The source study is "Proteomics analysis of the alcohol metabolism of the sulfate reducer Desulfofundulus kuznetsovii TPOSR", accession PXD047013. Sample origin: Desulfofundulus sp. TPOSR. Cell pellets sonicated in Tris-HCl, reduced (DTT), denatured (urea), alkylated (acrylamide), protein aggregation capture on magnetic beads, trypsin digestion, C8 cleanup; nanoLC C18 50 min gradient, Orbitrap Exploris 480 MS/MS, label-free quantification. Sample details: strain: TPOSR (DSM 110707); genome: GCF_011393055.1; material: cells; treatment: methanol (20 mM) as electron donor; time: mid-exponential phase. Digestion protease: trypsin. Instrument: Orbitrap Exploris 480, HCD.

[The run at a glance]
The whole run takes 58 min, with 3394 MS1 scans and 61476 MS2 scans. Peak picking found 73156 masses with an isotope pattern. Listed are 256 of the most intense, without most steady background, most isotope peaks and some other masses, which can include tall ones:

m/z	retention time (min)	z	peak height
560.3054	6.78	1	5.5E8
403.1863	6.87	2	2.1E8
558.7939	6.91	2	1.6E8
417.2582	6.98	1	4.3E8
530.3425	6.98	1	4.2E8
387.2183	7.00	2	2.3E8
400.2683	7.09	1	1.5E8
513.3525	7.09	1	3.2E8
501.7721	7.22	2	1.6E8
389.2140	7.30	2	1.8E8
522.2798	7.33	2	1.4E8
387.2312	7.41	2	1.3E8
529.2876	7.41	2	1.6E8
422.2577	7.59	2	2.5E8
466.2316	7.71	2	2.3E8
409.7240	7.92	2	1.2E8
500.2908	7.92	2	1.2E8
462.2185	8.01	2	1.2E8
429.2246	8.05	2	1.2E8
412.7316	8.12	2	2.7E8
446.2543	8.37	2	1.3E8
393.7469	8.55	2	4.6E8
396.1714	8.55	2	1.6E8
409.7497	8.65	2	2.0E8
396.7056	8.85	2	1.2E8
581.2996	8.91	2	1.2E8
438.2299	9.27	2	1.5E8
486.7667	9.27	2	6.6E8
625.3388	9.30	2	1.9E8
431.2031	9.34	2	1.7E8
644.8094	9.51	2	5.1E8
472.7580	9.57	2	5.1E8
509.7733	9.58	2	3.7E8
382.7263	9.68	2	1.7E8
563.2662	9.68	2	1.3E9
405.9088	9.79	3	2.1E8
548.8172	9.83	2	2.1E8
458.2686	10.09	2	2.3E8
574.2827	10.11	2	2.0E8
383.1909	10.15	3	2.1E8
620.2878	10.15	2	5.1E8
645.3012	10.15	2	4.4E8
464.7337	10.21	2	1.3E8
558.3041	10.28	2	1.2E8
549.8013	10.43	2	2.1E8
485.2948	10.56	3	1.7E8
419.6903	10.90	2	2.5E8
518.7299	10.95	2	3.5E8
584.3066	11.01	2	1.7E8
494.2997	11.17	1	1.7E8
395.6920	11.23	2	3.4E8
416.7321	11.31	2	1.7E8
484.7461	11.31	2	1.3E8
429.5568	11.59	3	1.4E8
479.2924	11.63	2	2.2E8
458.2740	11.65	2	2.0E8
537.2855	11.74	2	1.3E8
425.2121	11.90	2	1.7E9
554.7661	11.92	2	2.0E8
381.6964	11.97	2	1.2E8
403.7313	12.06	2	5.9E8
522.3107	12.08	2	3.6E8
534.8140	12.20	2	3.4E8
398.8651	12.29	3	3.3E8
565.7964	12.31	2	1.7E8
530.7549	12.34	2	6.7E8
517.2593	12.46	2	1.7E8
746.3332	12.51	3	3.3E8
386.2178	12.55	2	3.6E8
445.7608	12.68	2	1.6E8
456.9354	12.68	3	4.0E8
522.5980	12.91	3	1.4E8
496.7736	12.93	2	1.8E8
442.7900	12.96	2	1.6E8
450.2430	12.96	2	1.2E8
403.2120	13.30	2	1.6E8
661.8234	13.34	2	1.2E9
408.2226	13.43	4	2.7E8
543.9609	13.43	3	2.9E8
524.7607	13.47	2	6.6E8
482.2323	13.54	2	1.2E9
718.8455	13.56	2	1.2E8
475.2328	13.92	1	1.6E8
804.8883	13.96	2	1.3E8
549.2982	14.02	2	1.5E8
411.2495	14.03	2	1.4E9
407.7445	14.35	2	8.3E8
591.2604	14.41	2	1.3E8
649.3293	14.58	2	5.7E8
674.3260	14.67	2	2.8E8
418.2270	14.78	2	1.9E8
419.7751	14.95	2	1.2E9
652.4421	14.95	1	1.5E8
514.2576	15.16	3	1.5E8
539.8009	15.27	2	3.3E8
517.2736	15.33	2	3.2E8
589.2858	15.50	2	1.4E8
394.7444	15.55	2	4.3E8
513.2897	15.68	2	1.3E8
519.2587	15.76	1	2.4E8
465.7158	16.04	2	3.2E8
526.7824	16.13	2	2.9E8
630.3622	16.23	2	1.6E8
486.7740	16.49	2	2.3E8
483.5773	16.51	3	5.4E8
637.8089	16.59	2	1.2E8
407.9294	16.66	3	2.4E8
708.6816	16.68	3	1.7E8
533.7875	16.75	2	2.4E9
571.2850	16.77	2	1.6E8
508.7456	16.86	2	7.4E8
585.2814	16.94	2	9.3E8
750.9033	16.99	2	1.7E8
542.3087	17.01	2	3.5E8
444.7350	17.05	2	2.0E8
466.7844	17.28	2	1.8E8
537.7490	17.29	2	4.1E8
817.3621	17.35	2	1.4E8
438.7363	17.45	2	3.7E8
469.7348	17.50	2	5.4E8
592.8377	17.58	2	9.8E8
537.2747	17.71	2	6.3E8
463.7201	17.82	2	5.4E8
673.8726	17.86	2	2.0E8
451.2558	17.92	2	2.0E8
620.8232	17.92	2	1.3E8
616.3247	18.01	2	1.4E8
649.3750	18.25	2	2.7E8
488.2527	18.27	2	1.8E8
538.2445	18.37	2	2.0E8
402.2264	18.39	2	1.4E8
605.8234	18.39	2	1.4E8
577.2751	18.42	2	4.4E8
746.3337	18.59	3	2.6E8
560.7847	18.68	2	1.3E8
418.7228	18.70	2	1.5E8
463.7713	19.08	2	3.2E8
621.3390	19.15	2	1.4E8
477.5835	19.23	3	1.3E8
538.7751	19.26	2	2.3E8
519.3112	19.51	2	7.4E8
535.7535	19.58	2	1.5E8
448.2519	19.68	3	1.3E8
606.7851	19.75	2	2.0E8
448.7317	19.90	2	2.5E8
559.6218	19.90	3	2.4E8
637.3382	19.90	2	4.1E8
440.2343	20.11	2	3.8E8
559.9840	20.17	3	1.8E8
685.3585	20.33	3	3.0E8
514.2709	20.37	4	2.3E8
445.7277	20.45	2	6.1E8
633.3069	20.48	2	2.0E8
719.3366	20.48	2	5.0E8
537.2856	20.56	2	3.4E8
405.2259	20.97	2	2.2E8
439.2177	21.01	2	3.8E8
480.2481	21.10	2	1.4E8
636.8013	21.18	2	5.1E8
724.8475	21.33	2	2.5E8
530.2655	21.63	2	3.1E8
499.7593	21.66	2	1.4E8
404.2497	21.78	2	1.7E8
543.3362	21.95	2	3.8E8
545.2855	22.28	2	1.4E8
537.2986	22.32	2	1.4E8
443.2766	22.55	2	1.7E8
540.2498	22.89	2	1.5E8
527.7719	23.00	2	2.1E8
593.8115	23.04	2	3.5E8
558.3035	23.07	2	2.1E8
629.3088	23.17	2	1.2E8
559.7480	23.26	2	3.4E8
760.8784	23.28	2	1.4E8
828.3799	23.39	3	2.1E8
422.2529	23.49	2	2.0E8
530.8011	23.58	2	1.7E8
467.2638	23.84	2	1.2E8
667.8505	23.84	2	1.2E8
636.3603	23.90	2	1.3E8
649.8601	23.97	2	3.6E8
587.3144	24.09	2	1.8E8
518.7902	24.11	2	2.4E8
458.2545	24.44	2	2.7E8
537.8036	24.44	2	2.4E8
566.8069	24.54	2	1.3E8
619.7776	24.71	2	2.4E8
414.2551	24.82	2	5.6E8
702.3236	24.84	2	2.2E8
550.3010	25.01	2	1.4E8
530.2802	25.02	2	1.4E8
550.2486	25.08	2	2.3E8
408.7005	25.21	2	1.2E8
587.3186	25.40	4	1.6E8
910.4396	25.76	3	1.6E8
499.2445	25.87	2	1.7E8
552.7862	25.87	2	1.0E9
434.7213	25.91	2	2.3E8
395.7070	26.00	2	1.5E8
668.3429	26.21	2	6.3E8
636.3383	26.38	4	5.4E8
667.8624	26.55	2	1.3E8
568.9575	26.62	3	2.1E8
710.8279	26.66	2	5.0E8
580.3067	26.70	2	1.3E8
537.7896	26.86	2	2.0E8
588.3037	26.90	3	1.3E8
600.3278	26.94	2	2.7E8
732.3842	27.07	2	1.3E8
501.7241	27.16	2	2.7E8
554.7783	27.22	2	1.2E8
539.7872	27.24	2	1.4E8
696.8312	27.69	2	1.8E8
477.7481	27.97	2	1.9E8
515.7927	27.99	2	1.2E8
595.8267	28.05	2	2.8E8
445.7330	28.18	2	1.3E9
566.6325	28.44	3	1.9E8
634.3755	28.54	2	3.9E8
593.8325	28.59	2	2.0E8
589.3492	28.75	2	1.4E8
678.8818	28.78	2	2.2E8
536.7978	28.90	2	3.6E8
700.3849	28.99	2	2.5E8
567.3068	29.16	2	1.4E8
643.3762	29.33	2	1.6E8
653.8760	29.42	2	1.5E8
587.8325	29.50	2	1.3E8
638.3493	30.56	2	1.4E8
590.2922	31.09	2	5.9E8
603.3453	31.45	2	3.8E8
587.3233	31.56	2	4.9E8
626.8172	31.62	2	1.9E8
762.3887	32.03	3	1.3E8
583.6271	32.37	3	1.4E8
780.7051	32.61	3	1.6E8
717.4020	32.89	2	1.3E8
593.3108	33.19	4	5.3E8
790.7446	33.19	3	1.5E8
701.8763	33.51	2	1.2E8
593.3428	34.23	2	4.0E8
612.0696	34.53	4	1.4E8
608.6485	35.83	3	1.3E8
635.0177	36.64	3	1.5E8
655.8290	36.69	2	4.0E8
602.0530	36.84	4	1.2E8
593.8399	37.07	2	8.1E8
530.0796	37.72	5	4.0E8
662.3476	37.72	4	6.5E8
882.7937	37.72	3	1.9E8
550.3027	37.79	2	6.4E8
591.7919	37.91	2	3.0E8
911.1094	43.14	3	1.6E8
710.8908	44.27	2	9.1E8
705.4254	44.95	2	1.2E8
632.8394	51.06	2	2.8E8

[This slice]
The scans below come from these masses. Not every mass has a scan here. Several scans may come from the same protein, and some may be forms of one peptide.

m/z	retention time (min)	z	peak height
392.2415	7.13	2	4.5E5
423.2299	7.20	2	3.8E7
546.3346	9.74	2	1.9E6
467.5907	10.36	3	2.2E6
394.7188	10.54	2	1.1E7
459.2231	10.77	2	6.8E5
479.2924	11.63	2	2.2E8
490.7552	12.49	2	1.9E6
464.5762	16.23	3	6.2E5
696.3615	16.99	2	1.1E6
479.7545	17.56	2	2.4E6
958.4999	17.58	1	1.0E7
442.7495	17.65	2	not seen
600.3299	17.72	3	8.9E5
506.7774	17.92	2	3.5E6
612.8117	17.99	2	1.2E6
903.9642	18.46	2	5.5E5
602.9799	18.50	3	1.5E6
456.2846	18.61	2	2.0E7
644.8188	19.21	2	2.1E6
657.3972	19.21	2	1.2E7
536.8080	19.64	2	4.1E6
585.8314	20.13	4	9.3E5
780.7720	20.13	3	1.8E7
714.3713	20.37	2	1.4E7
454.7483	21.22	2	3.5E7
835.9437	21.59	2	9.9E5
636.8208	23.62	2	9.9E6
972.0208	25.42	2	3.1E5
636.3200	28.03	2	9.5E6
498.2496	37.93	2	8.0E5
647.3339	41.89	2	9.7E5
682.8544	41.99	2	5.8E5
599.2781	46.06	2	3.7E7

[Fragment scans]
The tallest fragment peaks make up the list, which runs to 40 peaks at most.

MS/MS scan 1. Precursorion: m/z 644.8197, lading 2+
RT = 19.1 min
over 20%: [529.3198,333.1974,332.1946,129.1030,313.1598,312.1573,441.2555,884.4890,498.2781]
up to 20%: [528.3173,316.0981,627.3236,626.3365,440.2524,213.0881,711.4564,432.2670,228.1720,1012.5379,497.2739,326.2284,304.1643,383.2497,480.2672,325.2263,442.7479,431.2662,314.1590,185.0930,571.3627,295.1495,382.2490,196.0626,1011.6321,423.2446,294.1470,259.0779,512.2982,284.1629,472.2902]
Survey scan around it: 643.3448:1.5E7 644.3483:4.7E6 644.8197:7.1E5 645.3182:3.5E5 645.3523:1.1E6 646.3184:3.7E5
Best match: EM(+15.99)GAPTDVLSPR - fairly confident, 90%
Labelled peaks:
mz,ion
213.0881,b2-CH4SO
259.0779,b2-H2O
316.0981,b3-H2O
442.7479,y8 2+
472.2902,y4
571.3627,y5
884.4890,y8

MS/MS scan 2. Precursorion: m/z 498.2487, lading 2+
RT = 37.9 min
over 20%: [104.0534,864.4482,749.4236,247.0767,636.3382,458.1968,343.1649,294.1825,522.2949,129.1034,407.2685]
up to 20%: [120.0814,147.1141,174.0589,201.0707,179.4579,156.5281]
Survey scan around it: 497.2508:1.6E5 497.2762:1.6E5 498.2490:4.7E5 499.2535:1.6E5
Best match: MDLNDLFK - confident, 99%
Labelled peaks:
mz,ion
104.0534,M immonium
120.0814,F immonium
129.1034,y1-H2O
147.1141,y1
247.0767,b2
294.1825,y2
343.1649,int. DLN
407.2685,y3
522.2949,y4
636.3382,y5
749.4236,y6
864.4482,y7

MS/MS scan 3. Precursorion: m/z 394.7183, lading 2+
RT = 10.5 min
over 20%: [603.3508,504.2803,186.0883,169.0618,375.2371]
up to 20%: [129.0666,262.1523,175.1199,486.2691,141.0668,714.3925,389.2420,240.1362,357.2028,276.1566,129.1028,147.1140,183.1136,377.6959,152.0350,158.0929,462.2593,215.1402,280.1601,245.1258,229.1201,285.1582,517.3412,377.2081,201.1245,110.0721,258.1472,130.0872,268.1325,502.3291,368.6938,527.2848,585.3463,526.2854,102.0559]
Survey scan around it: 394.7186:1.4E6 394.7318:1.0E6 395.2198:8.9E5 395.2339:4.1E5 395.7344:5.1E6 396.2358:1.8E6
Best match: GQVELSR - confident, 99%
Labelled peaks:
mz,ion
102.0559,E immonium
158.0929,a2
169.0618,b2-NH3
175.1199,y1
183.1136,int. LS-H2O
186.0883,b2
201.1245,int. LS
229.1201,int. VE
245.1258,y2-NH3
262.1523,y2
268.1325,b3-NH3
285.1582,b3
357.2028,y6-H2O 2+
375.2371,y3
486.2691,y4-H2O
504.2803,y4
527.2848,b5
603.3508,y5

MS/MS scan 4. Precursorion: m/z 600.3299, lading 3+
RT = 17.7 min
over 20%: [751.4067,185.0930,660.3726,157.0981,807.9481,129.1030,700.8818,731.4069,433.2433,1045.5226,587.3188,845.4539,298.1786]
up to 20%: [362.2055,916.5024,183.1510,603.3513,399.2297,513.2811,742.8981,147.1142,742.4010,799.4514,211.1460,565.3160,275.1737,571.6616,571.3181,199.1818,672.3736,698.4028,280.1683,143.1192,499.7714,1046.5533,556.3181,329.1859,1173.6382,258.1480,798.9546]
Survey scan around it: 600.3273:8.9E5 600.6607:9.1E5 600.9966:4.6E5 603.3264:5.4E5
Best match: SPLTGGIKEANAGGIASQK - confident, 99%
Labelled peaks:
mz,ion
129.1030,y1-H2O
147.1142,y1
157.0981,a2
183.1510,int. PL-CO
185.0930,b2
211.1460,int. PL
258.1480,y2-NH3
275.1737,y2
280.1683,b3-H2O
298.1786,b3
329.1859,int. KEA
362.2055,y3
399.2297,b4
433.2433,y4
571.3181,y18 3+
587.3188,y12 2+
603.3513,y6
660.3726,y7
672.3736,y14 2+
700.8818,y15 2+
731.4069,y8
742.4010,y16-H2O 2+
742.8981,y16-NH3 2+
751.4067,y16 2+
807.9481,y17 2+
845.4539,y9
1173.6382,y12

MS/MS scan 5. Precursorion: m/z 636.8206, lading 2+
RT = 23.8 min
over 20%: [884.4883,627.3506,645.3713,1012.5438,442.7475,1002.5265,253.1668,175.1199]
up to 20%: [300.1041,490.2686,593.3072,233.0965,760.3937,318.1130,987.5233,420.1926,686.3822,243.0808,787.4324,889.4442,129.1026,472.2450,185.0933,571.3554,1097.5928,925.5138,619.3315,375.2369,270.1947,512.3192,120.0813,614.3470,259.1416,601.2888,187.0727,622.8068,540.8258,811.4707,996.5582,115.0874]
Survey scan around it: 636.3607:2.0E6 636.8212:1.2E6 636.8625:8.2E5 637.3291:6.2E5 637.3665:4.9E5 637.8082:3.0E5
Compared with scan 1, this peptide measures about 16.00 Da lighter. Shared peaks include that scan's y5, y8 and y8 2+.
Best match: EMGAPTDVLSPR - confident, 99%
Labelled peaks:
mz,ion
175.1199,y1
185.0933,int. SP
233.0965,a2
243.0808,b2-H2O
300.1041,b3-H2O
318.1130,b3
442.7475,y8 2+
571.3554,y5
686.3822,y6
787.4324,y7
884.4883,y8
1012.5438,y10
Likely interfering peptide: LRIEDALNATR [z=2] - b2 270.1947, b4 512.3192, b5 627.3506, y6 645.3713, y7 760.3937, b7 811.4707, y8 889.4442, b8 925.5138, y9 1002.5265, b10 1097.5928

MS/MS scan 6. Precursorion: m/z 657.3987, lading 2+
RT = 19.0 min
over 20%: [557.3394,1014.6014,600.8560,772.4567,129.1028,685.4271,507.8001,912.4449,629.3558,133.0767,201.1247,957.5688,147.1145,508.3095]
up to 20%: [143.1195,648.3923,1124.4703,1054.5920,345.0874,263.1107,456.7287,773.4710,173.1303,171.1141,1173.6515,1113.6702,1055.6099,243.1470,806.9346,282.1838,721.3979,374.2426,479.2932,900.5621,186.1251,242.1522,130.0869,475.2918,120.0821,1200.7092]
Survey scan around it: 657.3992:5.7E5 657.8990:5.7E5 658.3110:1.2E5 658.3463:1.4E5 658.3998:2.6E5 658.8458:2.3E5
Best match: LSVGGKSPLTGGIK - confident, 99%
Labelled peaks:
mz,ion
129.1028,y1-H2O
130.0869,y1-NH3
143.1195,int. GI-CO
147.1145,y1
171.1141,int. GI
173.1303,a2
186.1251,int. GK
201.1247,b2
243.1470,int. GGK
282.1838,b3-H2O
374.2426,y4
475.2918,y5
479.2932,y10 2+
507.8001,y11 2+
557.3394,y12 2+
600.8560,y13 2+
629.3558,b7
648.3923,precursor-H2O 2+
685.4271,y7
772.4567,y8
900.5621,y9
957.5688,y10
1014.6014,y11
1054.5920,b12
1113.6702,y12
1200.7092,y13

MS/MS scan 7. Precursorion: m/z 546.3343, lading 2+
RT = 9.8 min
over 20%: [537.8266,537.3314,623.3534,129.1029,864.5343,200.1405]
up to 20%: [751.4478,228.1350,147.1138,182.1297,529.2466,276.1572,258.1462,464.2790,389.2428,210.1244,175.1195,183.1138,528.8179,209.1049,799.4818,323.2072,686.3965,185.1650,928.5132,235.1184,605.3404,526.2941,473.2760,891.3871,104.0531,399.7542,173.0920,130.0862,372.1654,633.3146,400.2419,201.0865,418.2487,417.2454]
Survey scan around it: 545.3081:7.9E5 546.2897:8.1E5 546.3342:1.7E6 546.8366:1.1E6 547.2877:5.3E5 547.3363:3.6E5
Best match: QVIKPHLEK - confident, 99%
Labelled peaks:
mz,ion
129.1029,y1-H2O
130.0862,y1-NH3
147.1138,y1
200.1405,a2
210.1244,b2-H2O
228.1350,b2
235.1184,int. PH
258.1462,y2-H2O
276.1572,y2
323.2072,b3-H2O
389.2428,y3
399.7542,b7-H2O 2+
400.2419,b7-NH3 2+
464.2790,b8-H2O 2+
473.2760,b8 2+
526.2941,y4
537.3314,precursor-H2O 2+
537.8266,precursor-NH3 2+
605.3404,y5-H2O
623.3534,y5
686.3965,b6-NH3
751.4478,y6
799.4818,b7-NH3
864.5343,y7
928.5132,b8-NH3

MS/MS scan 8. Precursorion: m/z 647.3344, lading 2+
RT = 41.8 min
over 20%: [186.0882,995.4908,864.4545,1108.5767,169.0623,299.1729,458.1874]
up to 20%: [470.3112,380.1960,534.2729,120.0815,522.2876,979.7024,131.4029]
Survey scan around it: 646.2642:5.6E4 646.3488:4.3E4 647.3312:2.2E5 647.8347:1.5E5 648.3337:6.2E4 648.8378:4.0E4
Best match: GQLMDLNDLFK - fairly confident, 90%
Labelled peaks:
mz,ion
120.0815,F immonium
169.0623,b2-NH3
186.0882,b2
299.1729,b3
458.1874,int. DLND
864.4545,y7
995.4908,y8
1108.5767,y9

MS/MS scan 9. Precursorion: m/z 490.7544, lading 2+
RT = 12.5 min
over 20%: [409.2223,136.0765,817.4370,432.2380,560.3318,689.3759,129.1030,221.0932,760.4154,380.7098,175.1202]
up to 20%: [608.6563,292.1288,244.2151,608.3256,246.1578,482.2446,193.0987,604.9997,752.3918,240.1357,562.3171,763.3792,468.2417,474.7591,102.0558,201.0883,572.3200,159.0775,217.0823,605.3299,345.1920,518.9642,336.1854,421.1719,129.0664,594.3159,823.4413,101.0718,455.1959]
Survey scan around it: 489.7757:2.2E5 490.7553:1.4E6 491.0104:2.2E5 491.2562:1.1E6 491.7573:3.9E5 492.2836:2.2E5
Best match: YGAEKWAR - confident, 99%
Labelled peaks:
mz,ion
101.0718,int. GA-CO
102.0558,E immonium
129.0664,int. GA
136.0765,Y immonium
175.1202,y1
193.0987,a2
201.0883,int. AE
221.0932,b2
246.1578,y2
292.1288,b3
336.1854,y5-H2O 2+
345.1920,y5 2+
380.7098,y6 2+
409.2223,y7 2+
421.1719,b4
432.2380,y3
482.2446,precursor-NH3 2+
560.3318,y4
689.3759,y5
760.4154,y6
817.4370,y7

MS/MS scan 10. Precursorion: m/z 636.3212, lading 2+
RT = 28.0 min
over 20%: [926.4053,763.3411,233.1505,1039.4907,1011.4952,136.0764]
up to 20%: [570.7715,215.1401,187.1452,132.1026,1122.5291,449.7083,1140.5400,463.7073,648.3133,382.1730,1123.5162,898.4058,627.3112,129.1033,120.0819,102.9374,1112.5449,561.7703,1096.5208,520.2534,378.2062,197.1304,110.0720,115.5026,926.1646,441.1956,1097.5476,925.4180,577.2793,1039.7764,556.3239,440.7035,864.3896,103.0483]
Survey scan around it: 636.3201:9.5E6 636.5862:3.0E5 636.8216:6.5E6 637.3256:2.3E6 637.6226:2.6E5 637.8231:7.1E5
Best match: YREAGADYITI - confident, 99%
Labelled peaks:
mz,ion
132.1026,y1
136.0764,Y immonium
215.1401,y2-H2O
233.1505,y2
378.2062,int. YIT
382.1730,b7 2+
463.7073,b8 2+
520.2534,b4
561.7703,b10-H2O 2+
570.7715,b10 2+
577.2793,b5
627.3112,precursor-H2O 2+
648.3133,b6
763.3411,b7
898.4058,a8
926.4053,b8
1011.4952,a9
1039.4907,b9
1112.5449,a10
1122.5291,b10-H2O
1123.5162,b10-NH3
1140.5400,b10

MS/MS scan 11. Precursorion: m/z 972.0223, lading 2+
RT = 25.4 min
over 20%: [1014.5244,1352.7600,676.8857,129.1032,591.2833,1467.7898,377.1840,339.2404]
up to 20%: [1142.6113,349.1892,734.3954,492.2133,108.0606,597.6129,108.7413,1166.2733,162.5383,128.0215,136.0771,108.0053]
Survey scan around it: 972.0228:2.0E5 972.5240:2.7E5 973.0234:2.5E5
Best match: VGGYVDPLKPEGQVELSR - fairly confident, 90%
Labelled peaks:
mz,ion
129.1032,a2
136.0771,Y immonium
339.2404,int. PLK
349.1892,a4
377.1840,b4
591.2833,b6
676.8857,y12 2+
734.3954,y13 2+
1014.5244,y9
1142.6113,y10
1352.7600,y12
1467.7898,y13

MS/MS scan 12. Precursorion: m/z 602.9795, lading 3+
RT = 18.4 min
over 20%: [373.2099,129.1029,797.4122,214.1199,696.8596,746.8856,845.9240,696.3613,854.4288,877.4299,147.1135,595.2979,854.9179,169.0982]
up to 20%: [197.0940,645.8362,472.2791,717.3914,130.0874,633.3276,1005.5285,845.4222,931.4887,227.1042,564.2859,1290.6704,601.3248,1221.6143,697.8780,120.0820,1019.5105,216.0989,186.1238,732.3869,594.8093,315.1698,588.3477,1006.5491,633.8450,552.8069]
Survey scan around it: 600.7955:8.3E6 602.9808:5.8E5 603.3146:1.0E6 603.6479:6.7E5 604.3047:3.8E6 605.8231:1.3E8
Best match: VNTTTGEVKFEEVPEK - confident, 99%
Labelled peaks:
mz,ion
120.0820,F immonium
129.1029,y1-H2O
130.0874,y1-NH3
147.1135,y1
186.1238,a2
197.0940,b2-NH3
214.1199,b2
216.0989,int. NT
227.1042,int. PE
315.1698,b3
373.2099,y3
472.2791,y4
552.8069,y9 2+
594.8093,b11-H2O 2+
595.2979,b11-NH3 2+
601.3248,y5
645.8362,y11 2+
696.3613,y12 2+
696.8596,y12 2+ M+1
746.8856,y13 2+
797.4122,y14 2+
845.4222,y15-H2O 2+
845.9240,y15-NH3 2+
854.4288,y15 2+
877.4299,y7
1005.5285,y8
1290.6704,y11

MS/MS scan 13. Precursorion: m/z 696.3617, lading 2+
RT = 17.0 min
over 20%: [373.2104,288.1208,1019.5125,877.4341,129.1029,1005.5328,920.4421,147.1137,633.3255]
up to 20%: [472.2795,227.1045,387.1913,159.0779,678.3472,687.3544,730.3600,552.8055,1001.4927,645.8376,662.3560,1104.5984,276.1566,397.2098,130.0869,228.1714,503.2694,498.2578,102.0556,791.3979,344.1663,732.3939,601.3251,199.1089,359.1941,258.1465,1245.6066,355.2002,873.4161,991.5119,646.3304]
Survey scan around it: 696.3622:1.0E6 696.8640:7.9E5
Compared with scan 12, this peptide measures about 415.21 Da lighter. Shared peaks include scan 12's y1, y3, y4, y5, y7, y8, y9 2+ and y11 2+.
Best match: TGEVKFEEVPEK - confident, 99%
Labelled peaks:
mz,ion
102.0556,E immonium
129.1029,y1-H2O
130.0869,y1-NH3
147.1137,y1
159.0779,b2
199.1089,int. PE-CO
227.1045,int. PE
228.1714,int. VK
258.1465,y2-H2O
276.1566,y2
288.1208,b3
355.2002,y3-H2O
359.1941,a4
373.2104,y3
387.1913,b4
472.2795,y4
498.2578,b5-NH3
503.2694,y8 2+
552.8055,y9 2+
601.3251,y5
645.8376,y11 2+
662.3560,b6
687.3544,precursor-H2O 2+
730.3600,y6
791.3979,b7
877.4341,y7
920.4421,b8
991.5119,a9
1001.4927,b9-H2O
1005.5328,y8
1019.5125,b9
1104.5984,y9
1245.6066,b11

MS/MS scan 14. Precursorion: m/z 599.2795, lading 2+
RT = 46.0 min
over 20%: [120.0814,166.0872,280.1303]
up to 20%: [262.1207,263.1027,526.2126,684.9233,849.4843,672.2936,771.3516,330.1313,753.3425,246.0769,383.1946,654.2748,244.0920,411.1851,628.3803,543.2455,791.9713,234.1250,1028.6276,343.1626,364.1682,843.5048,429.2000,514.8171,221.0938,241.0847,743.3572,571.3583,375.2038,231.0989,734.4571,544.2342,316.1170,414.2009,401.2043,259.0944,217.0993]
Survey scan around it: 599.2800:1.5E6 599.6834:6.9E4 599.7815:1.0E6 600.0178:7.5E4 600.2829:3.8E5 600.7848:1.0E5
Best match: GEELDQVFNF - confident, 99%
Labelled peaks:
mz,ion
120.0814,F immonium
166.0872,y1
231.0989,int. EE-CO
241.0847,int. EE-H2O
244.0920,int. DQ
259.0944,int. EE
262.1207,y2-H2O
263.1027,y2-NH3
280.1303,y2
316.1170,b3
343.1626,int. DQV
375.2038,int. QVF
401.2043,a4
411.1851,b4-H2O
429.2000,b4
526.2126,b5-H2O
544.2342,b5
654.2748,b6-H2O
672.2936,b6
743.3572,a7
753.3425,b7-H2O
771.3516,b7

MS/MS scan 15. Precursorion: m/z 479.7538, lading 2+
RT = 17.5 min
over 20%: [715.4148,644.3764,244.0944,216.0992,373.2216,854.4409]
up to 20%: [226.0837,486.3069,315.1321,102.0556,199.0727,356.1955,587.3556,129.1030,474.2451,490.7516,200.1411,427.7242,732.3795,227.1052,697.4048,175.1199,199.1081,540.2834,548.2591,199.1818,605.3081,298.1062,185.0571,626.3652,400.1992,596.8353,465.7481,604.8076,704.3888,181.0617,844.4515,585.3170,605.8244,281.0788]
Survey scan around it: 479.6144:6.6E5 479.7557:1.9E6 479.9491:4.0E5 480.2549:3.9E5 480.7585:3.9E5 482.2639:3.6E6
Best match: NEAGTLPTR - confident, 99%
Labelled peaks:
mz,ion
102.0556,E immonium
175.1199,y1
199.1081,int. PT
216.0992,a2
226.0837,b2-H2O
244.0944,b2
298.1062,b3-NH3
315.1321,b3
356.1955,y3-NH3
373.2216,y3
486.3069,y4
587.3556,y5
626.3652,y6-H2O
644.3764,y6
697.4048,y7-H2O
715.4148,y7
844.4515,y8

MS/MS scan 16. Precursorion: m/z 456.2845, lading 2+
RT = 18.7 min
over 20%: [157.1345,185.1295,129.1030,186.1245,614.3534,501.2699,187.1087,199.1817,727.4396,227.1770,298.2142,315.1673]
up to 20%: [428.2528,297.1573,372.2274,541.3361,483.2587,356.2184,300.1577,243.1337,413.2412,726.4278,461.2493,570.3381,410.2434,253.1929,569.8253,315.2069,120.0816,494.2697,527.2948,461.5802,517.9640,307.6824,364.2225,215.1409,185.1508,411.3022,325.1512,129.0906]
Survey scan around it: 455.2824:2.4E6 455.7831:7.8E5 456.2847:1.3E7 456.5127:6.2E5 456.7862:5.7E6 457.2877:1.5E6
Best match: AIILEGKPA - confident, 99%
Labelled peaks:
mz,ion
157.1345,a2
185.1295,b2
186.1245,int. GK
187.1087,y2
199.1817,int. II-CO
215.1409,int. LE-CO
227.1770,int. II
243.1337,int. LE
297.1573,int. EGK-H2O
298.2142,b3
300.1577,int. LEG
307.6824,y6 2+
315.1673,int. EGK
315.2069,y3
356.2184,int. ILE
364.2225,y7 2+
372.2274,y4
411.3022,b4
413.2412,int. ILEG
428.2528,int. LEGK
483.2587,y5-H2O
501.2699,y5
614.3534,y6
727.4396,y7

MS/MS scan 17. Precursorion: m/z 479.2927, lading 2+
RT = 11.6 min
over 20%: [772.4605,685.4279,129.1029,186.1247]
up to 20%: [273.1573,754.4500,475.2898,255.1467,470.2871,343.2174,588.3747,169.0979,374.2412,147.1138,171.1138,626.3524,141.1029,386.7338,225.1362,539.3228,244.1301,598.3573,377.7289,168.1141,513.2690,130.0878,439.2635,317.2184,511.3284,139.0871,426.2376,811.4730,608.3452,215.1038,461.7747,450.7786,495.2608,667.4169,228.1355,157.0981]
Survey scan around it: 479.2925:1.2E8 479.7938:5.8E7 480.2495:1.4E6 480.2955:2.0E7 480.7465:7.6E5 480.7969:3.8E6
Compared with scan 6, this peptide measures about 356.21 Da lighter. Recurring here: that scan's y1, y4, y5, y7 and y8.
Best match: GKSPLTGGIK - confident, 99%
Labelled peaks:
mz,ion
129.1029,y1-H2O
130.0878,y1-NH3
147.1138,y1
168.1141,b2-H2O
169.0979,b2-NH3
171.1138,int. GI
186.1247,b2
228.1355,int. GGI
255.1467,b3-H2O
273.1573,b3
317.2184,y3
343.2174,y7 2+
374.2412,y4
377.7289,y8-H2O 2+
386.7338,y8 2+
426.2376,int. PLTGG
450.7786,y9 2+
470.2871,precursor-H2O 2+
475.2898,y5
539.3228,int. PLTGGI
588.3747,y6
667.4169,y7-H2O
685.4279,y7
754.4500,y8-H2O
772.4605,y8
811.4730,b9

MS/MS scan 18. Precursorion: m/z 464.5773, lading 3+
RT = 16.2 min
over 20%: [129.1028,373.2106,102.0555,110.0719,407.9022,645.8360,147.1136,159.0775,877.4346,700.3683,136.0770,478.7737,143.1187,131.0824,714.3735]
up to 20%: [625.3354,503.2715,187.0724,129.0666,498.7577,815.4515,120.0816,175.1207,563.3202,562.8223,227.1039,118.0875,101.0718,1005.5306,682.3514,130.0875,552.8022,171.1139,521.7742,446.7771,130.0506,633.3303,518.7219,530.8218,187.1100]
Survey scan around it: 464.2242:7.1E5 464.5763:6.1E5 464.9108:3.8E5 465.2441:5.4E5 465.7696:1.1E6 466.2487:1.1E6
The same neutral mass as scan 13, at another charge. Shared peaks include that scan's b2, y1, y3, y7, y8, y8 2+, y9 2+ and y11 2+.
Best match: TGEVKFEEVPEK - confident, 99%
Labelled peaks:
mz,ion
102.0555,E immonium
120.0816,F immonium
129.1028,y1-H2O
130.0875,y1-NH3
131.0824,a2
147.1136,y1
159.0775,b2
187.1100,y3 2+
373.2106,y3
503.2715,y8 2+
552.8022,y9 2+
645.8360,y11 2+
877.4346,y7
1005.5306,y8

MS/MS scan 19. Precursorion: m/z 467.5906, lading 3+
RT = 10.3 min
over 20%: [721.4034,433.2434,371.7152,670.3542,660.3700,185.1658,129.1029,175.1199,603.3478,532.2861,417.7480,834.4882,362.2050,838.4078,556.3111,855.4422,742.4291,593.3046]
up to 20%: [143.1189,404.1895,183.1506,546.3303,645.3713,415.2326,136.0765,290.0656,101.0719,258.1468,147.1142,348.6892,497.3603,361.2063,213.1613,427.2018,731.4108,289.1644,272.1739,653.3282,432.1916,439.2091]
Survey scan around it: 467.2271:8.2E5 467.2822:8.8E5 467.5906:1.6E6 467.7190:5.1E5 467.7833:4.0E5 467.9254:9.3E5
Against scan 4, the neutral mass is about 398.22 Da lighter. Recurring here: that scan's y1, y3, y4, y6, y7 and y8.
Best match: GGIKEANAGGIASQK - confident, 99%
Labelled peaks:
mz,ion
101.0719,Q immonium
129.1029,y1-H2O
147.1142,y1
258.1468,y2-NH3
362.2050,y3
415.2326,y4-H2O
433.2434,y4
546.3303,y5
556.3111,b6
603.3478,y6
653.3282,b7-NH3
660.3700,y7
670.3542,b7
731.4108,y8
838.4078,b10-NH3
855.4422,b10

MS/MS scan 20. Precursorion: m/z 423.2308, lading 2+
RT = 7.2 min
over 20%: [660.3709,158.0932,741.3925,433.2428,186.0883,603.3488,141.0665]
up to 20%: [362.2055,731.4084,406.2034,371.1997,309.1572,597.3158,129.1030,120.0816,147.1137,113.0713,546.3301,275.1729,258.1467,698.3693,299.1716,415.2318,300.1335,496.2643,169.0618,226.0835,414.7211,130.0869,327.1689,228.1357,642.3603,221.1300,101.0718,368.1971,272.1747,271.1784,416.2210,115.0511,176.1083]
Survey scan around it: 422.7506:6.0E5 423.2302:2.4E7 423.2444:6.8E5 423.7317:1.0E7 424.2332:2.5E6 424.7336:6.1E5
Compared with scan 19, the neutral mass is about 555.30 Da lighter. Shared peaks include that scan's y1, y3, y4, y5, y6, y7 and y8. Moved by the same mass: scan 19's b10 to 300.1335 (b4 here).
Best match: NAGGIASQK - confident, 99%
Labelled peaks:
mz,ion
101.0718,Q immonium
115.0511,int. GG
129.1030,y1-H2O
130.0869,y1-NH3
147.1137,y1
158.0932,a2
169.0618,b2-NH3
186.0883,b2
226.0835,b3-NH3
228.1357,int. GGI
258.1467,y2-NH3
275.1729,y2
299.1716,int. AGGI
300.1335,b4
362.2055,y3
414.7211,precursor-NH3 2+
415.2318,y4-H2O
416.2210,y4-NH3
433.2428,y4
546.3301,y5
603.3488,y6
642.3603,y7-H2O
660.3709,y7
731.4084,y8

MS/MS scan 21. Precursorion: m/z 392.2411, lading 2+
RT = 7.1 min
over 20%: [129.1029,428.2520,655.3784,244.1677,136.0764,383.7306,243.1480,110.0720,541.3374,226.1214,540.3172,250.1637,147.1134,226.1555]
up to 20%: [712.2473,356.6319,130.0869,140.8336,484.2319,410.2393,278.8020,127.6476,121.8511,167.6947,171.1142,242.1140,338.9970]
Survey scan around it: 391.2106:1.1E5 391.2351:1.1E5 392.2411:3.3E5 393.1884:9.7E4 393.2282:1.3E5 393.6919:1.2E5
Best match: KNIPSPK - confident, 99%
Labelled peaks:
mz,ion
129.1029,y1-H2O
130.0869,y1-NH3
147.1134,y1
226.1214,b2-NH3
226.1555,y2-H2O
243.1480,b2
244.1677,y2
383.7306,precursor-NH3 2+
410.2393,y4-H2O
428.2520,y4
540.3172,b5
541.3374,y5
655.3784,y6

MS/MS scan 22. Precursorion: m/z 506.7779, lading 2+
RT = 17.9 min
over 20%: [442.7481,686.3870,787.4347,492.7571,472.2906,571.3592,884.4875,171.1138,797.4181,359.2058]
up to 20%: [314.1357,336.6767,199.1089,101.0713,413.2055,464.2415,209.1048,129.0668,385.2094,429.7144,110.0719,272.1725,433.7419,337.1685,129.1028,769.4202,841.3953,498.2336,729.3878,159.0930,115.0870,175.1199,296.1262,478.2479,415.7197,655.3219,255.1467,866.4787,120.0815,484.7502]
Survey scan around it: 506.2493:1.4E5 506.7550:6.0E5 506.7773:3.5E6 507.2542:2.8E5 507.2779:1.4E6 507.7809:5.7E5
Relative to scan 5, this peptide measures about 260.09 Da lighter. Shared peaks include that scan's y1, y5, y6, y7, y8 and y8 2+.
Best match: GAPTDVLSPR - confident, 99%
Labelled peaks:
mz,ion
101.0713,a2
129.0668,b2
171.1138,int. PT-CO
175.1199,y1
199.1089,int. PT
255.1467,y2-NH3
272.1725,y2
296.1262,int. PTD-H2O
314.1357,int. PTD
359.2058,y3
413.2055,int. PTDV
433.7419,y8-H2O 2+
442.7481,y8 2+
472.2906,y4
571.3592,y5
686.3870,y6
769.4202,y7-H2O
787.4347,y7
866.4787,y8-H2O
884.4875,y8

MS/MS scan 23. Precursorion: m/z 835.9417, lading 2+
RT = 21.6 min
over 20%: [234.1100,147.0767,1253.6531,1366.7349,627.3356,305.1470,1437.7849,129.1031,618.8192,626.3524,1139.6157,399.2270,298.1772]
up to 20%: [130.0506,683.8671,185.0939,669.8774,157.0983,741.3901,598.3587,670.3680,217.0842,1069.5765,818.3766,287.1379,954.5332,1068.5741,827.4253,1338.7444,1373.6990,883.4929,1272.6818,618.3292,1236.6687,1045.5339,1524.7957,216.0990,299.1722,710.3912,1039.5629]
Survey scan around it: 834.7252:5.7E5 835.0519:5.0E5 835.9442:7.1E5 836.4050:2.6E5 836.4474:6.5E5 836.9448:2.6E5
Compared with scan 4, this peptide measures about 128.10 Da lighter. The peaks in common include that scan's b2, b3 and b4. Moved by the same mass: that scan's y2 to 147.0767 (y1 here), y3 to 234.1100 (y2 here), y4 to 305.1470 (y3 here), y12 to 1045.5339 (y11 here).
Best match: SPLTGGIKEANAGGIASQ - confident, 99%
Labelled peaks:
mz,ion
130.0506,y1-NH3
147.0767,y1
157.0983,a2
185.0939,b2
216.0990,y2-H2O
217.0842,y2-NH3
234.1100,y2
287.1379,y3-H2O
298.1772,b3
299.1722,int. AGGI
305.1470,y3
399.2270,b4
598.3587,a7
618.3292,b14-H2O 2+
618.8192,b14-NH3 2+
626.3524,b7
627.3356,b14 2+
683.8671,b15 2+
710.3912,b16-H2O 2+
827.4253,precursor-NH3 2+
883.4929,b9
954.5332,b10
1045.5339,y11
1068.5741,b11
1069.5765,b11 M+1
1139.6157,b12
1253.6531,b14
1272.6818,y14
1338.7444,a15
1366.7349,b15
1373.6990,y15
1437.7849,b16
1524.7957,b17

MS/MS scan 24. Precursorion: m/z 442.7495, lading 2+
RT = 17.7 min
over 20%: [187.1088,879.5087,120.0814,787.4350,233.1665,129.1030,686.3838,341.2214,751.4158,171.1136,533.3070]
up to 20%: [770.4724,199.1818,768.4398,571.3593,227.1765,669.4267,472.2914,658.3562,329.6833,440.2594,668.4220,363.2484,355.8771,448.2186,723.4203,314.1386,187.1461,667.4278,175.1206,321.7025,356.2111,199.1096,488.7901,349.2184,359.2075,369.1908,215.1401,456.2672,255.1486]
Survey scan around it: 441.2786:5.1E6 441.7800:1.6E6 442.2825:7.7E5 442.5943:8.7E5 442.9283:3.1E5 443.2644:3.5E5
Relative to scan 22, this peptide measures about 128.06 Da lighter. Recurring here: scan 22's y1, y3, y4, y5, y6 and y7.
Best match: PTDVLSPR - confident, 99%
Labelled peaks:
mz,ion
171.1136,a2
175.1206,y1
199.1096,b2
255.1486,y2-NH3
314.1386,b3
359.2075,y3
472.2914,y4
571.3593,y5
686.3838,y6
787.4350,y7

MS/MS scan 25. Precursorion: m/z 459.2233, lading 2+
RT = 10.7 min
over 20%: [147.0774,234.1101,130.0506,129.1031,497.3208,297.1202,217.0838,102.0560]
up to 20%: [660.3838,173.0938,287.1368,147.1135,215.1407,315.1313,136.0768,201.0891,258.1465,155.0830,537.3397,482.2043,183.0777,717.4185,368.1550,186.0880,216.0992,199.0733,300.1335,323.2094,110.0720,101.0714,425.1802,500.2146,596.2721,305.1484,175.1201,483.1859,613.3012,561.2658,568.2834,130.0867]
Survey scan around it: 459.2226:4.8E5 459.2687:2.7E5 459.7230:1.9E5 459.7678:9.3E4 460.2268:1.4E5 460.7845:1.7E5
Against scan 23, this peptide measures about 753.44 Da lighter. Shared peaks include scan 23's y1, y2 and y3. Moved by the same mass: scan 23's b11 to 315.1313 (b3 here), b14 to 500.2146 (b6 here), b15 to 613.3012 (b7 here).
Best match: EANAGGIASQ - confident, 99%
Labelled peaks:
mz,ion
101.0714,Q immonium
102.0560,a1
130.0506,y1-NH3
147.0774,y1
173.0938,a2
183.0777,b2-H2O
186.0880,int. AN
201.0891,b2
216.0992,y2-H2O
217.0838,y2-NH3
234.1101,y2
287.1368,a3
297.1202,b3-H2O
300.1335,int. NAGG
305.1484,y3
315.1313,b3
368.1550,b4-H2O
425.1802,b5-H2O
482.2043,b6-H2O
483.1859,b6-NH3
500.2146,b6
596.2721,b7-NH3
613.3012,b7

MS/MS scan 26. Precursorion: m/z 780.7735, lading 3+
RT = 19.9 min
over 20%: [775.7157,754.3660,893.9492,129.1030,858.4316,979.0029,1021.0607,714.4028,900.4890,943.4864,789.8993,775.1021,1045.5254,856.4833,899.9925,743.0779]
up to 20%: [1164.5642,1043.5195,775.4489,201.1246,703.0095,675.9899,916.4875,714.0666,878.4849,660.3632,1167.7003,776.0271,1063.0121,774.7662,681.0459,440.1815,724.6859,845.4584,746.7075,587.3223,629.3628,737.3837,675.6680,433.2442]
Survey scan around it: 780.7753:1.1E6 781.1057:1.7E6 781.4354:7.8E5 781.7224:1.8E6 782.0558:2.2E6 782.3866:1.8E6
Against scan 4, the neutral mass is about 541.33 Da heavier. Shared peaks include that scan's y4, y7, y9 and y12 2+.
Best match: LSVGGKSPLTGGIKEANAGGIASQK - fairly confident, 90%
Labelled peaks:
mz,ion
129.1030,y1-H2O
201.1246,b2
433.2442,y4
587.3223,y12 2+
629.3628,b7
660.3632,y7
681.0459,y22 3+
714.0666,y23 3+
714.4028,y23 3+ M+1
743.0779,y24 3+
774.7662,precursor-H2O 3+
775.1021,precursor-NH3 3+
845.4584,y9
856.4833,y18 2+
899.9925,y19 2+
900.4890,y19 2+ M+1
916.4875,y10
1021.0607,y22 2+
1045.5254,y11
1167.7003,b13

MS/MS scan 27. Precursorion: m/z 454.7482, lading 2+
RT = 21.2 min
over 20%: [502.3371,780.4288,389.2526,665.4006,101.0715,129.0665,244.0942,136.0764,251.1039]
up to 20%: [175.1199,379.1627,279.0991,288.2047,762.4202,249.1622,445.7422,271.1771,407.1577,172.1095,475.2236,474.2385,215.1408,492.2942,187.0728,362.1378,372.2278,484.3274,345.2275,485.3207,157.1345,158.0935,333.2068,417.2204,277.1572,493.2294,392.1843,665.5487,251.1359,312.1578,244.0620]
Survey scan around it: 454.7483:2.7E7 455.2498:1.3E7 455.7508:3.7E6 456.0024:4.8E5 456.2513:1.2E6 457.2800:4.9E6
Best match: GADYITIR - confident, 99%
Labelled peaks:
mz,ion
101.0715,a2
129.0665,b2
136.0764,Y immonium
158.0935,y1-NH3
175.1199,y1
187.0728,int. AD
215.1408,int. IT
244.0942,b3
249.1622,int. YI-CO
251.1039,int. DY-CO
271.1771,y2-NH3
277.1572,int. YI
279.0991,int. DY
288.2047,y2
333.2068,y5 2+
372.2278,y3-NH3
379.1627,a4
389.2526,y3
392.1843,int. DYI
407.1577,b4
445.7422,precursor-H2O 2+
484.3274,y4-H2O
493.2294,int. DYIT
502.3371,y4
665.4006,y5
762.4202,y6-H2O
780.4288,y6

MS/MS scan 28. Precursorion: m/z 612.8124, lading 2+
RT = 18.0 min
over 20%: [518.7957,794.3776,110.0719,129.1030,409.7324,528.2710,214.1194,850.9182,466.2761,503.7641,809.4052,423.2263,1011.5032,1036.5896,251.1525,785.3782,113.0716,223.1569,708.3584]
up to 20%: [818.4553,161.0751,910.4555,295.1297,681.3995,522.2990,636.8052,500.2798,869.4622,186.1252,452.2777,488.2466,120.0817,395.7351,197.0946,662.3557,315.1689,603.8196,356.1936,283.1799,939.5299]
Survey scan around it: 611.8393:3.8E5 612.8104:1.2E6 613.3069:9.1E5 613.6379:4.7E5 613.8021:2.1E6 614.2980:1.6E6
Relative to scan 12, the neutral mass is about 582.31 Da lighter. Shared peaks include scan 12's b2 and b3. Moved by the same mass: scan 12's y7 to 295.1297 (y2 here), y8 to 423.2263 (y3 here), y11 to 708.3584 (y6 here).
Best match: VNTTTGEVKFE - confident, 99%
Labelled peaks:
mz,ion
120.0817,F immonium
186.1252,a2
197.0946,b2-NH3
214.1194,b2
295.1297,y2
315.1689,b3
423.2263,y3
522.2990,y4
708.3584,y6
785.3782,b8-NH3
809.4052,y7
910.4555,y8
1011.5032,y9

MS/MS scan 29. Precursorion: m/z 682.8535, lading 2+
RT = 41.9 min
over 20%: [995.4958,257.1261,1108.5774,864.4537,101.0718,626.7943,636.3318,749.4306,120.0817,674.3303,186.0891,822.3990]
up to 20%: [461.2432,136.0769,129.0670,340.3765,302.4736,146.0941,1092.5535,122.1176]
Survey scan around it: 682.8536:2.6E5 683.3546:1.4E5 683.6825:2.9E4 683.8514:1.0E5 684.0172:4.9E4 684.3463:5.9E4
Against scan 8, this peptide measures about 71.04 Da heavier. The peaks in common include scan 8's y7, y8 and y9. Moved by the same mass: scan 8's b2 to 257.1261 (b3 here).
Best match: AGQLMDLNDLFK - confident, 99%
Labelled peaks:
mz,ion
101.0718,a2
120.0817,F immonium
129.0670,b2
186.0891,int. GQ
257.1261,b3
636.3318,y5
674.3303,precursor-NH3 2+
749.4306,y6
864.4537,y7
995.4958,y8
1108.5774,y9

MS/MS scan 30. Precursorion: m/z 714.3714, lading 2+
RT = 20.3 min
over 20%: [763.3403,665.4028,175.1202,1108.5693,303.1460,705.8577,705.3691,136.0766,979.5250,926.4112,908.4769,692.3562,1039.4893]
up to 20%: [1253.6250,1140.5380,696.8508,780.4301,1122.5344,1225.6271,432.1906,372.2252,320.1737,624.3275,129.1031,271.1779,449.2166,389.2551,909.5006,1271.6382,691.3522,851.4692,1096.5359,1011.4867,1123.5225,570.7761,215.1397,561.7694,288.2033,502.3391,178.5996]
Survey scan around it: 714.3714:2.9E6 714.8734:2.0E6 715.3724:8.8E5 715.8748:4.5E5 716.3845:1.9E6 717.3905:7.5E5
Against scan 10, this peptide measures about 156.10 Da heavier. Shared peaks include that scan's b7, b8, b9, b10 and b10 2+. Moved by the same mass: that scan's y1 to 288.2033 (y2 here), y2 to 389.2551 (y3 here).
Best match: YREAGADYITIR - confident, 99%
Labelled peaks:
mz,ion
136.0766,Y immonium
175.1202,y1
215.1397,int. IT
271.1779,y2-NH3
288.2033,y2
303.1460,b2-NH3
320.1737,b2
372.2252,y3-NH3
389.2551,y3
432.1906,b3-NH3
449.2166,b3
502.3391,y4
561.7694,b10-H2O 2+
570.7761,b10 2+
624.3275,y11-NH3 2+
665.4028,y5
705.3691,precursor-H2O 2+
705.8577,precursor-NH3 2+
763.3403,b7
780.4301,y6
851.4692,y7
926.4112,b8
979.5250,y9
1039.4893,b9
1108.5693,y10
1122.5344,b10-H2O
1123.5225,b10-NH3
1140.5380,b10
1225.6271,a11
1253.6250,b11

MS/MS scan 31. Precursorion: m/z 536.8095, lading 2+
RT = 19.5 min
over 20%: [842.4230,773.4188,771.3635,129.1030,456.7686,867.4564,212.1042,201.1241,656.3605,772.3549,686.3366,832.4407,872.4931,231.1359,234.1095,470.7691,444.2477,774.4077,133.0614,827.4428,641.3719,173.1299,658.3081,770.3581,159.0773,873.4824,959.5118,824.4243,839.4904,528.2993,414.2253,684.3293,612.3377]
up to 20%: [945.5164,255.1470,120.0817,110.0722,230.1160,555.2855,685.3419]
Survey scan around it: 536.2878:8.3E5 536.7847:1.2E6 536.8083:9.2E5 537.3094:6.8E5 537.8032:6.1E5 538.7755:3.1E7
Compared with scan 6, the neutral mass is about 241.18 Da lighter. Shared peaks include scan 6's b2. Shifted by that mass: scan 6's y4 to 133.0614 (y2 here), y5 to 234.1095 (y3 here), y7 to 444.2477 (y5 here), y11 to 773.4188 (y9 here), y12 to 872.4931 (y10 here).
Best match: LSVGGKSPLTGG - confident, 99%
Labelled peaks:
mz,ion
133.0614,y2
173.1299,a2
201.1241,b2
234.1095,y3
444.2477,y5
612.3377,b7-NH3
773.4188,y9
872.4931,y10
959.5118,y11

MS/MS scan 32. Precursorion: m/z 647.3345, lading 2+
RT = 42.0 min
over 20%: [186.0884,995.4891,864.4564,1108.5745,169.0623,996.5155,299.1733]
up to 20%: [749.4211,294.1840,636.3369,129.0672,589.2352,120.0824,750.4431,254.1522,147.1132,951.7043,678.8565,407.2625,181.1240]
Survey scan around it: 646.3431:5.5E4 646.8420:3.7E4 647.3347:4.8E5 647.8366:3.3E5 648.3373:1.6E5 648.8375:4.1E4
Same precursor as scan 8 and at about the same time. The peaks in common include that scan's b2, b3, y7, y8 and y9.
Best match: GQLMDLNDLFK - confident, 99%
Labelled peaks:
mz,ion
120.0824,F immonium
147.1132,y1
169.0623,b2-NH3
186.0884,b2
294.1840,y2
299.1733,b3
407.2625,y3
636.3369,y5
749.4211,y6
864.4564,y7
995.4891,y8
1108.5745,y9

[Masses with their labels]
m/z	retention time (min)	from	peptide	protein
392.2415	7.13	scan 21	KNIPSPK	[methyl-Co(III) methanol-specific corrinoid protein]:coenzyme M methyltransferase (A0A1M6HX35)
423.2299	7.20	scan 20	NAGGIASQK	Aldehyde:ferredoxin oxidoreductase (A0A1M6EA57)
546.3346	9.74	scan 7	QVIKPHLEK	[methyl-Co(III) methanol-specific corrinoid protein]:coenzyme M methyltransferase (A0A1M6HX35)
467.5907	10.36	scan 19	GGIKEANAGGIASQK	Aldehyde:ferredoxin oxidoreductase (A0A1M6EA57)
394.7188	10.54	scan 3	GQVELSR	a variant or close relative of Aldehyde:ferredoxin oxidoreductase (A0A1M6EA57)
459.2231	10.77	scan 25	EANAGGIASQ	Aldehyde:ferredoxin oxidoreductase (A0A1M6EA57)
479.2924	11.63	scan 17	GKSPLTGGIK	Aldehyde:ferredoxin oxidoreductase (A0A1M6EA57)
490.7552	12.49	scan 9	YGAEKWAR	[methyl-Co(III) methanol-specific corrinoid protein]:coenzyme M methyltransferase (A0A1M6HX35)
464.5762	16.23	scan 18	TGEVKFEEVPEK	Aldehyde:ferredoxin oxidoreductase (A0A1M6EA57)
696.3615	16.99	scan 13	TGEVKFEEVPEK	Aldehyde:ferredoxin oxidoreductase (A0A1M6EA57)
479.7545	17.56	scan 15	NEAGTLPTR	a variant or close relative of Aldehyde:ferredoxin oxidoreductase (A0A1M6EA57)
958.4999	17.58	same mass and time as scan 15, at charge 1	NEAGTLPTR	a variant or close relative of Aldehyde:ferredoxin oxidoreductase (A0A1M6EA57)
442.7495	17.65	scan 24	PTDVLSPR	[methyl-Co(III) methanol-specific corrinoid protein]:coenzyme M methyltransferase (A0A1M6HX35)
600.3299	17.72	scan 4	SPLTGGIKEANAGGIASQK	Aldehyde:ferredoxin oxidoreductase (A0A1M6EA57)
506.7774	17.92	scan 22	GAPTDVLSPR	[methyl-Co(III) methanol-specific corrinoid protein]:coenzyme M methyltransferase (A0A1M6HX35)
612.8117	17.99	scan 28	VNTTTGEVKFE	Aldehyde:ferredoxin oxidoreductase (A0A1M6EA57)
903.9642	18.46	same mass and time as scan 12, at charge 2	VNTTTGEVKFEEVPEK	Aldehyde:ferredoxin oxidoreductase (A0A1M6EA57)
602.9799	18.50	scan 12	VNTTTGEVKFEEVPEK	Aldehyde:ferredoxin oxidoreductase (A0A1M6EA57)
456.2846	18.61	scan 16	AIILEGKPA	Aldehyde:ferredoxin oxidoreductase (A0A1M6EA57)
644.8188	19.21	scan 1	EM(+15.99)GAPTDVLSPR	[methyl-Co(III) methanol-specific corrinoid protein]:coenzyme M methyltransferase (A0A1M6HX35)
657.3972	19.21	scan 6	LSVGGKSPLTGGIK	Aldehyde:ferredoxin oxidoreductase (A0A1M6EA57)
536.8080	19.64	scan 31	LSVGGKSPLTGG	Aldehyde:ferredoxin oxidoreductase (A0A1M6EA57)
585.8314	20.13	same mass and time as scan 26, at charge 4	LSVGGKSPLTGGIKEANAGGIASQK	Aldehyde:ferredoxin oxidoreductase (A0A1M6EA57)
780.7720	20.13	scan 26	LSVGGKSPLTGGIKEANAGGIASQK	Aldehyde:ferredoxin oxidoreductase (A0A1M6EA57)
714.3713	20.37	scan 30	YREAGADYITIR	[methyl-Co(III) methanol-specific corrinoid protein]:coenzyme M methyltransferase (A0A1M6HX35)
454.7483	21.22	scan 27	GADYITIR	[methyl-Co(III) methanol-specific corrinoid protein]:coenzyme M methyltransferase (A0A1M6HX35)
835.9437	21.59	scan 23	SPLTGGIKEANAGGIASQ	Aldehyde:ferredoxin oxidoreductase (A0A1M6EA57)
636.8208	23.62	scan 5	EMGAPTDVLSPR	[methyl-Co(III) methanol-specific corrinoid protein]:coenzyme M methyltransferase (A0A1M6HX35)
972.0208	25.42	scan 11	VGGYVDPLKPEGQVELSR	a variant or close relative of Aldehyde:ferredoxin oxidoreductase (A0A1M6EA57)
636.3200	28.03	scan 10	YREAGADYITI	[methyl-Co(III) methanol-specific corrinoid protein]:coenzyme M methyltransferase (A0A1M6HX35)
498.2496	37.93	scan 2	MDLNDLFK	[methyl-Co(III) methanol-specific corrinoid protein]:coenzyme M methyltransferase (A0A1M6HX35)
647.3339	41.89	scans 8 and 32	GQLMDLNDLFK	[methyl-Co(III) methanol-specific corrinoid protein]:coenzyme M methyltransferase (A0A1M6HX35)
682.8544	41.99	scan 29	AGQLMDLNDLFK	[methyl-Co(III) methanol-specific corrinoid protein]:coenzyme M methyltransferase (A0A1M6HX35)
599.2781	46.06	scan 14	GEELDQVFNF	a variant or close relative of Aldehyde:ferredoxin oxidoreductase (A0A1M6EA57)

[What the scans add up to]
- Scans 1, 2, 5, 7, 8, 9, 10, 21, 22, 24, 27, 29, 30 and 32: 12 peptides of [methyl-Co(III) methanol-specific corrinoid protein]:coenzyme M methyltransferase (SAMN02745219_02139, A0A1M6HX35, Desulfofundulus thermosubterraneus). These scans cover residues 156-167, 194-217, 221-229, 232-238 and 340-347 of its 350 residues.
- Scans 3, 4, 6, 11, 12, 13, 14, 15, 16, 17, 18, 19, 20, 23, 25, 26, 28 and 31: 17 peptides of Aldehyde:ferredoxin oxidoreductase (SAMN02745219_01163, A0A1M6EA57, Desulfofundulus thermosubterraneus) or of its close relatives.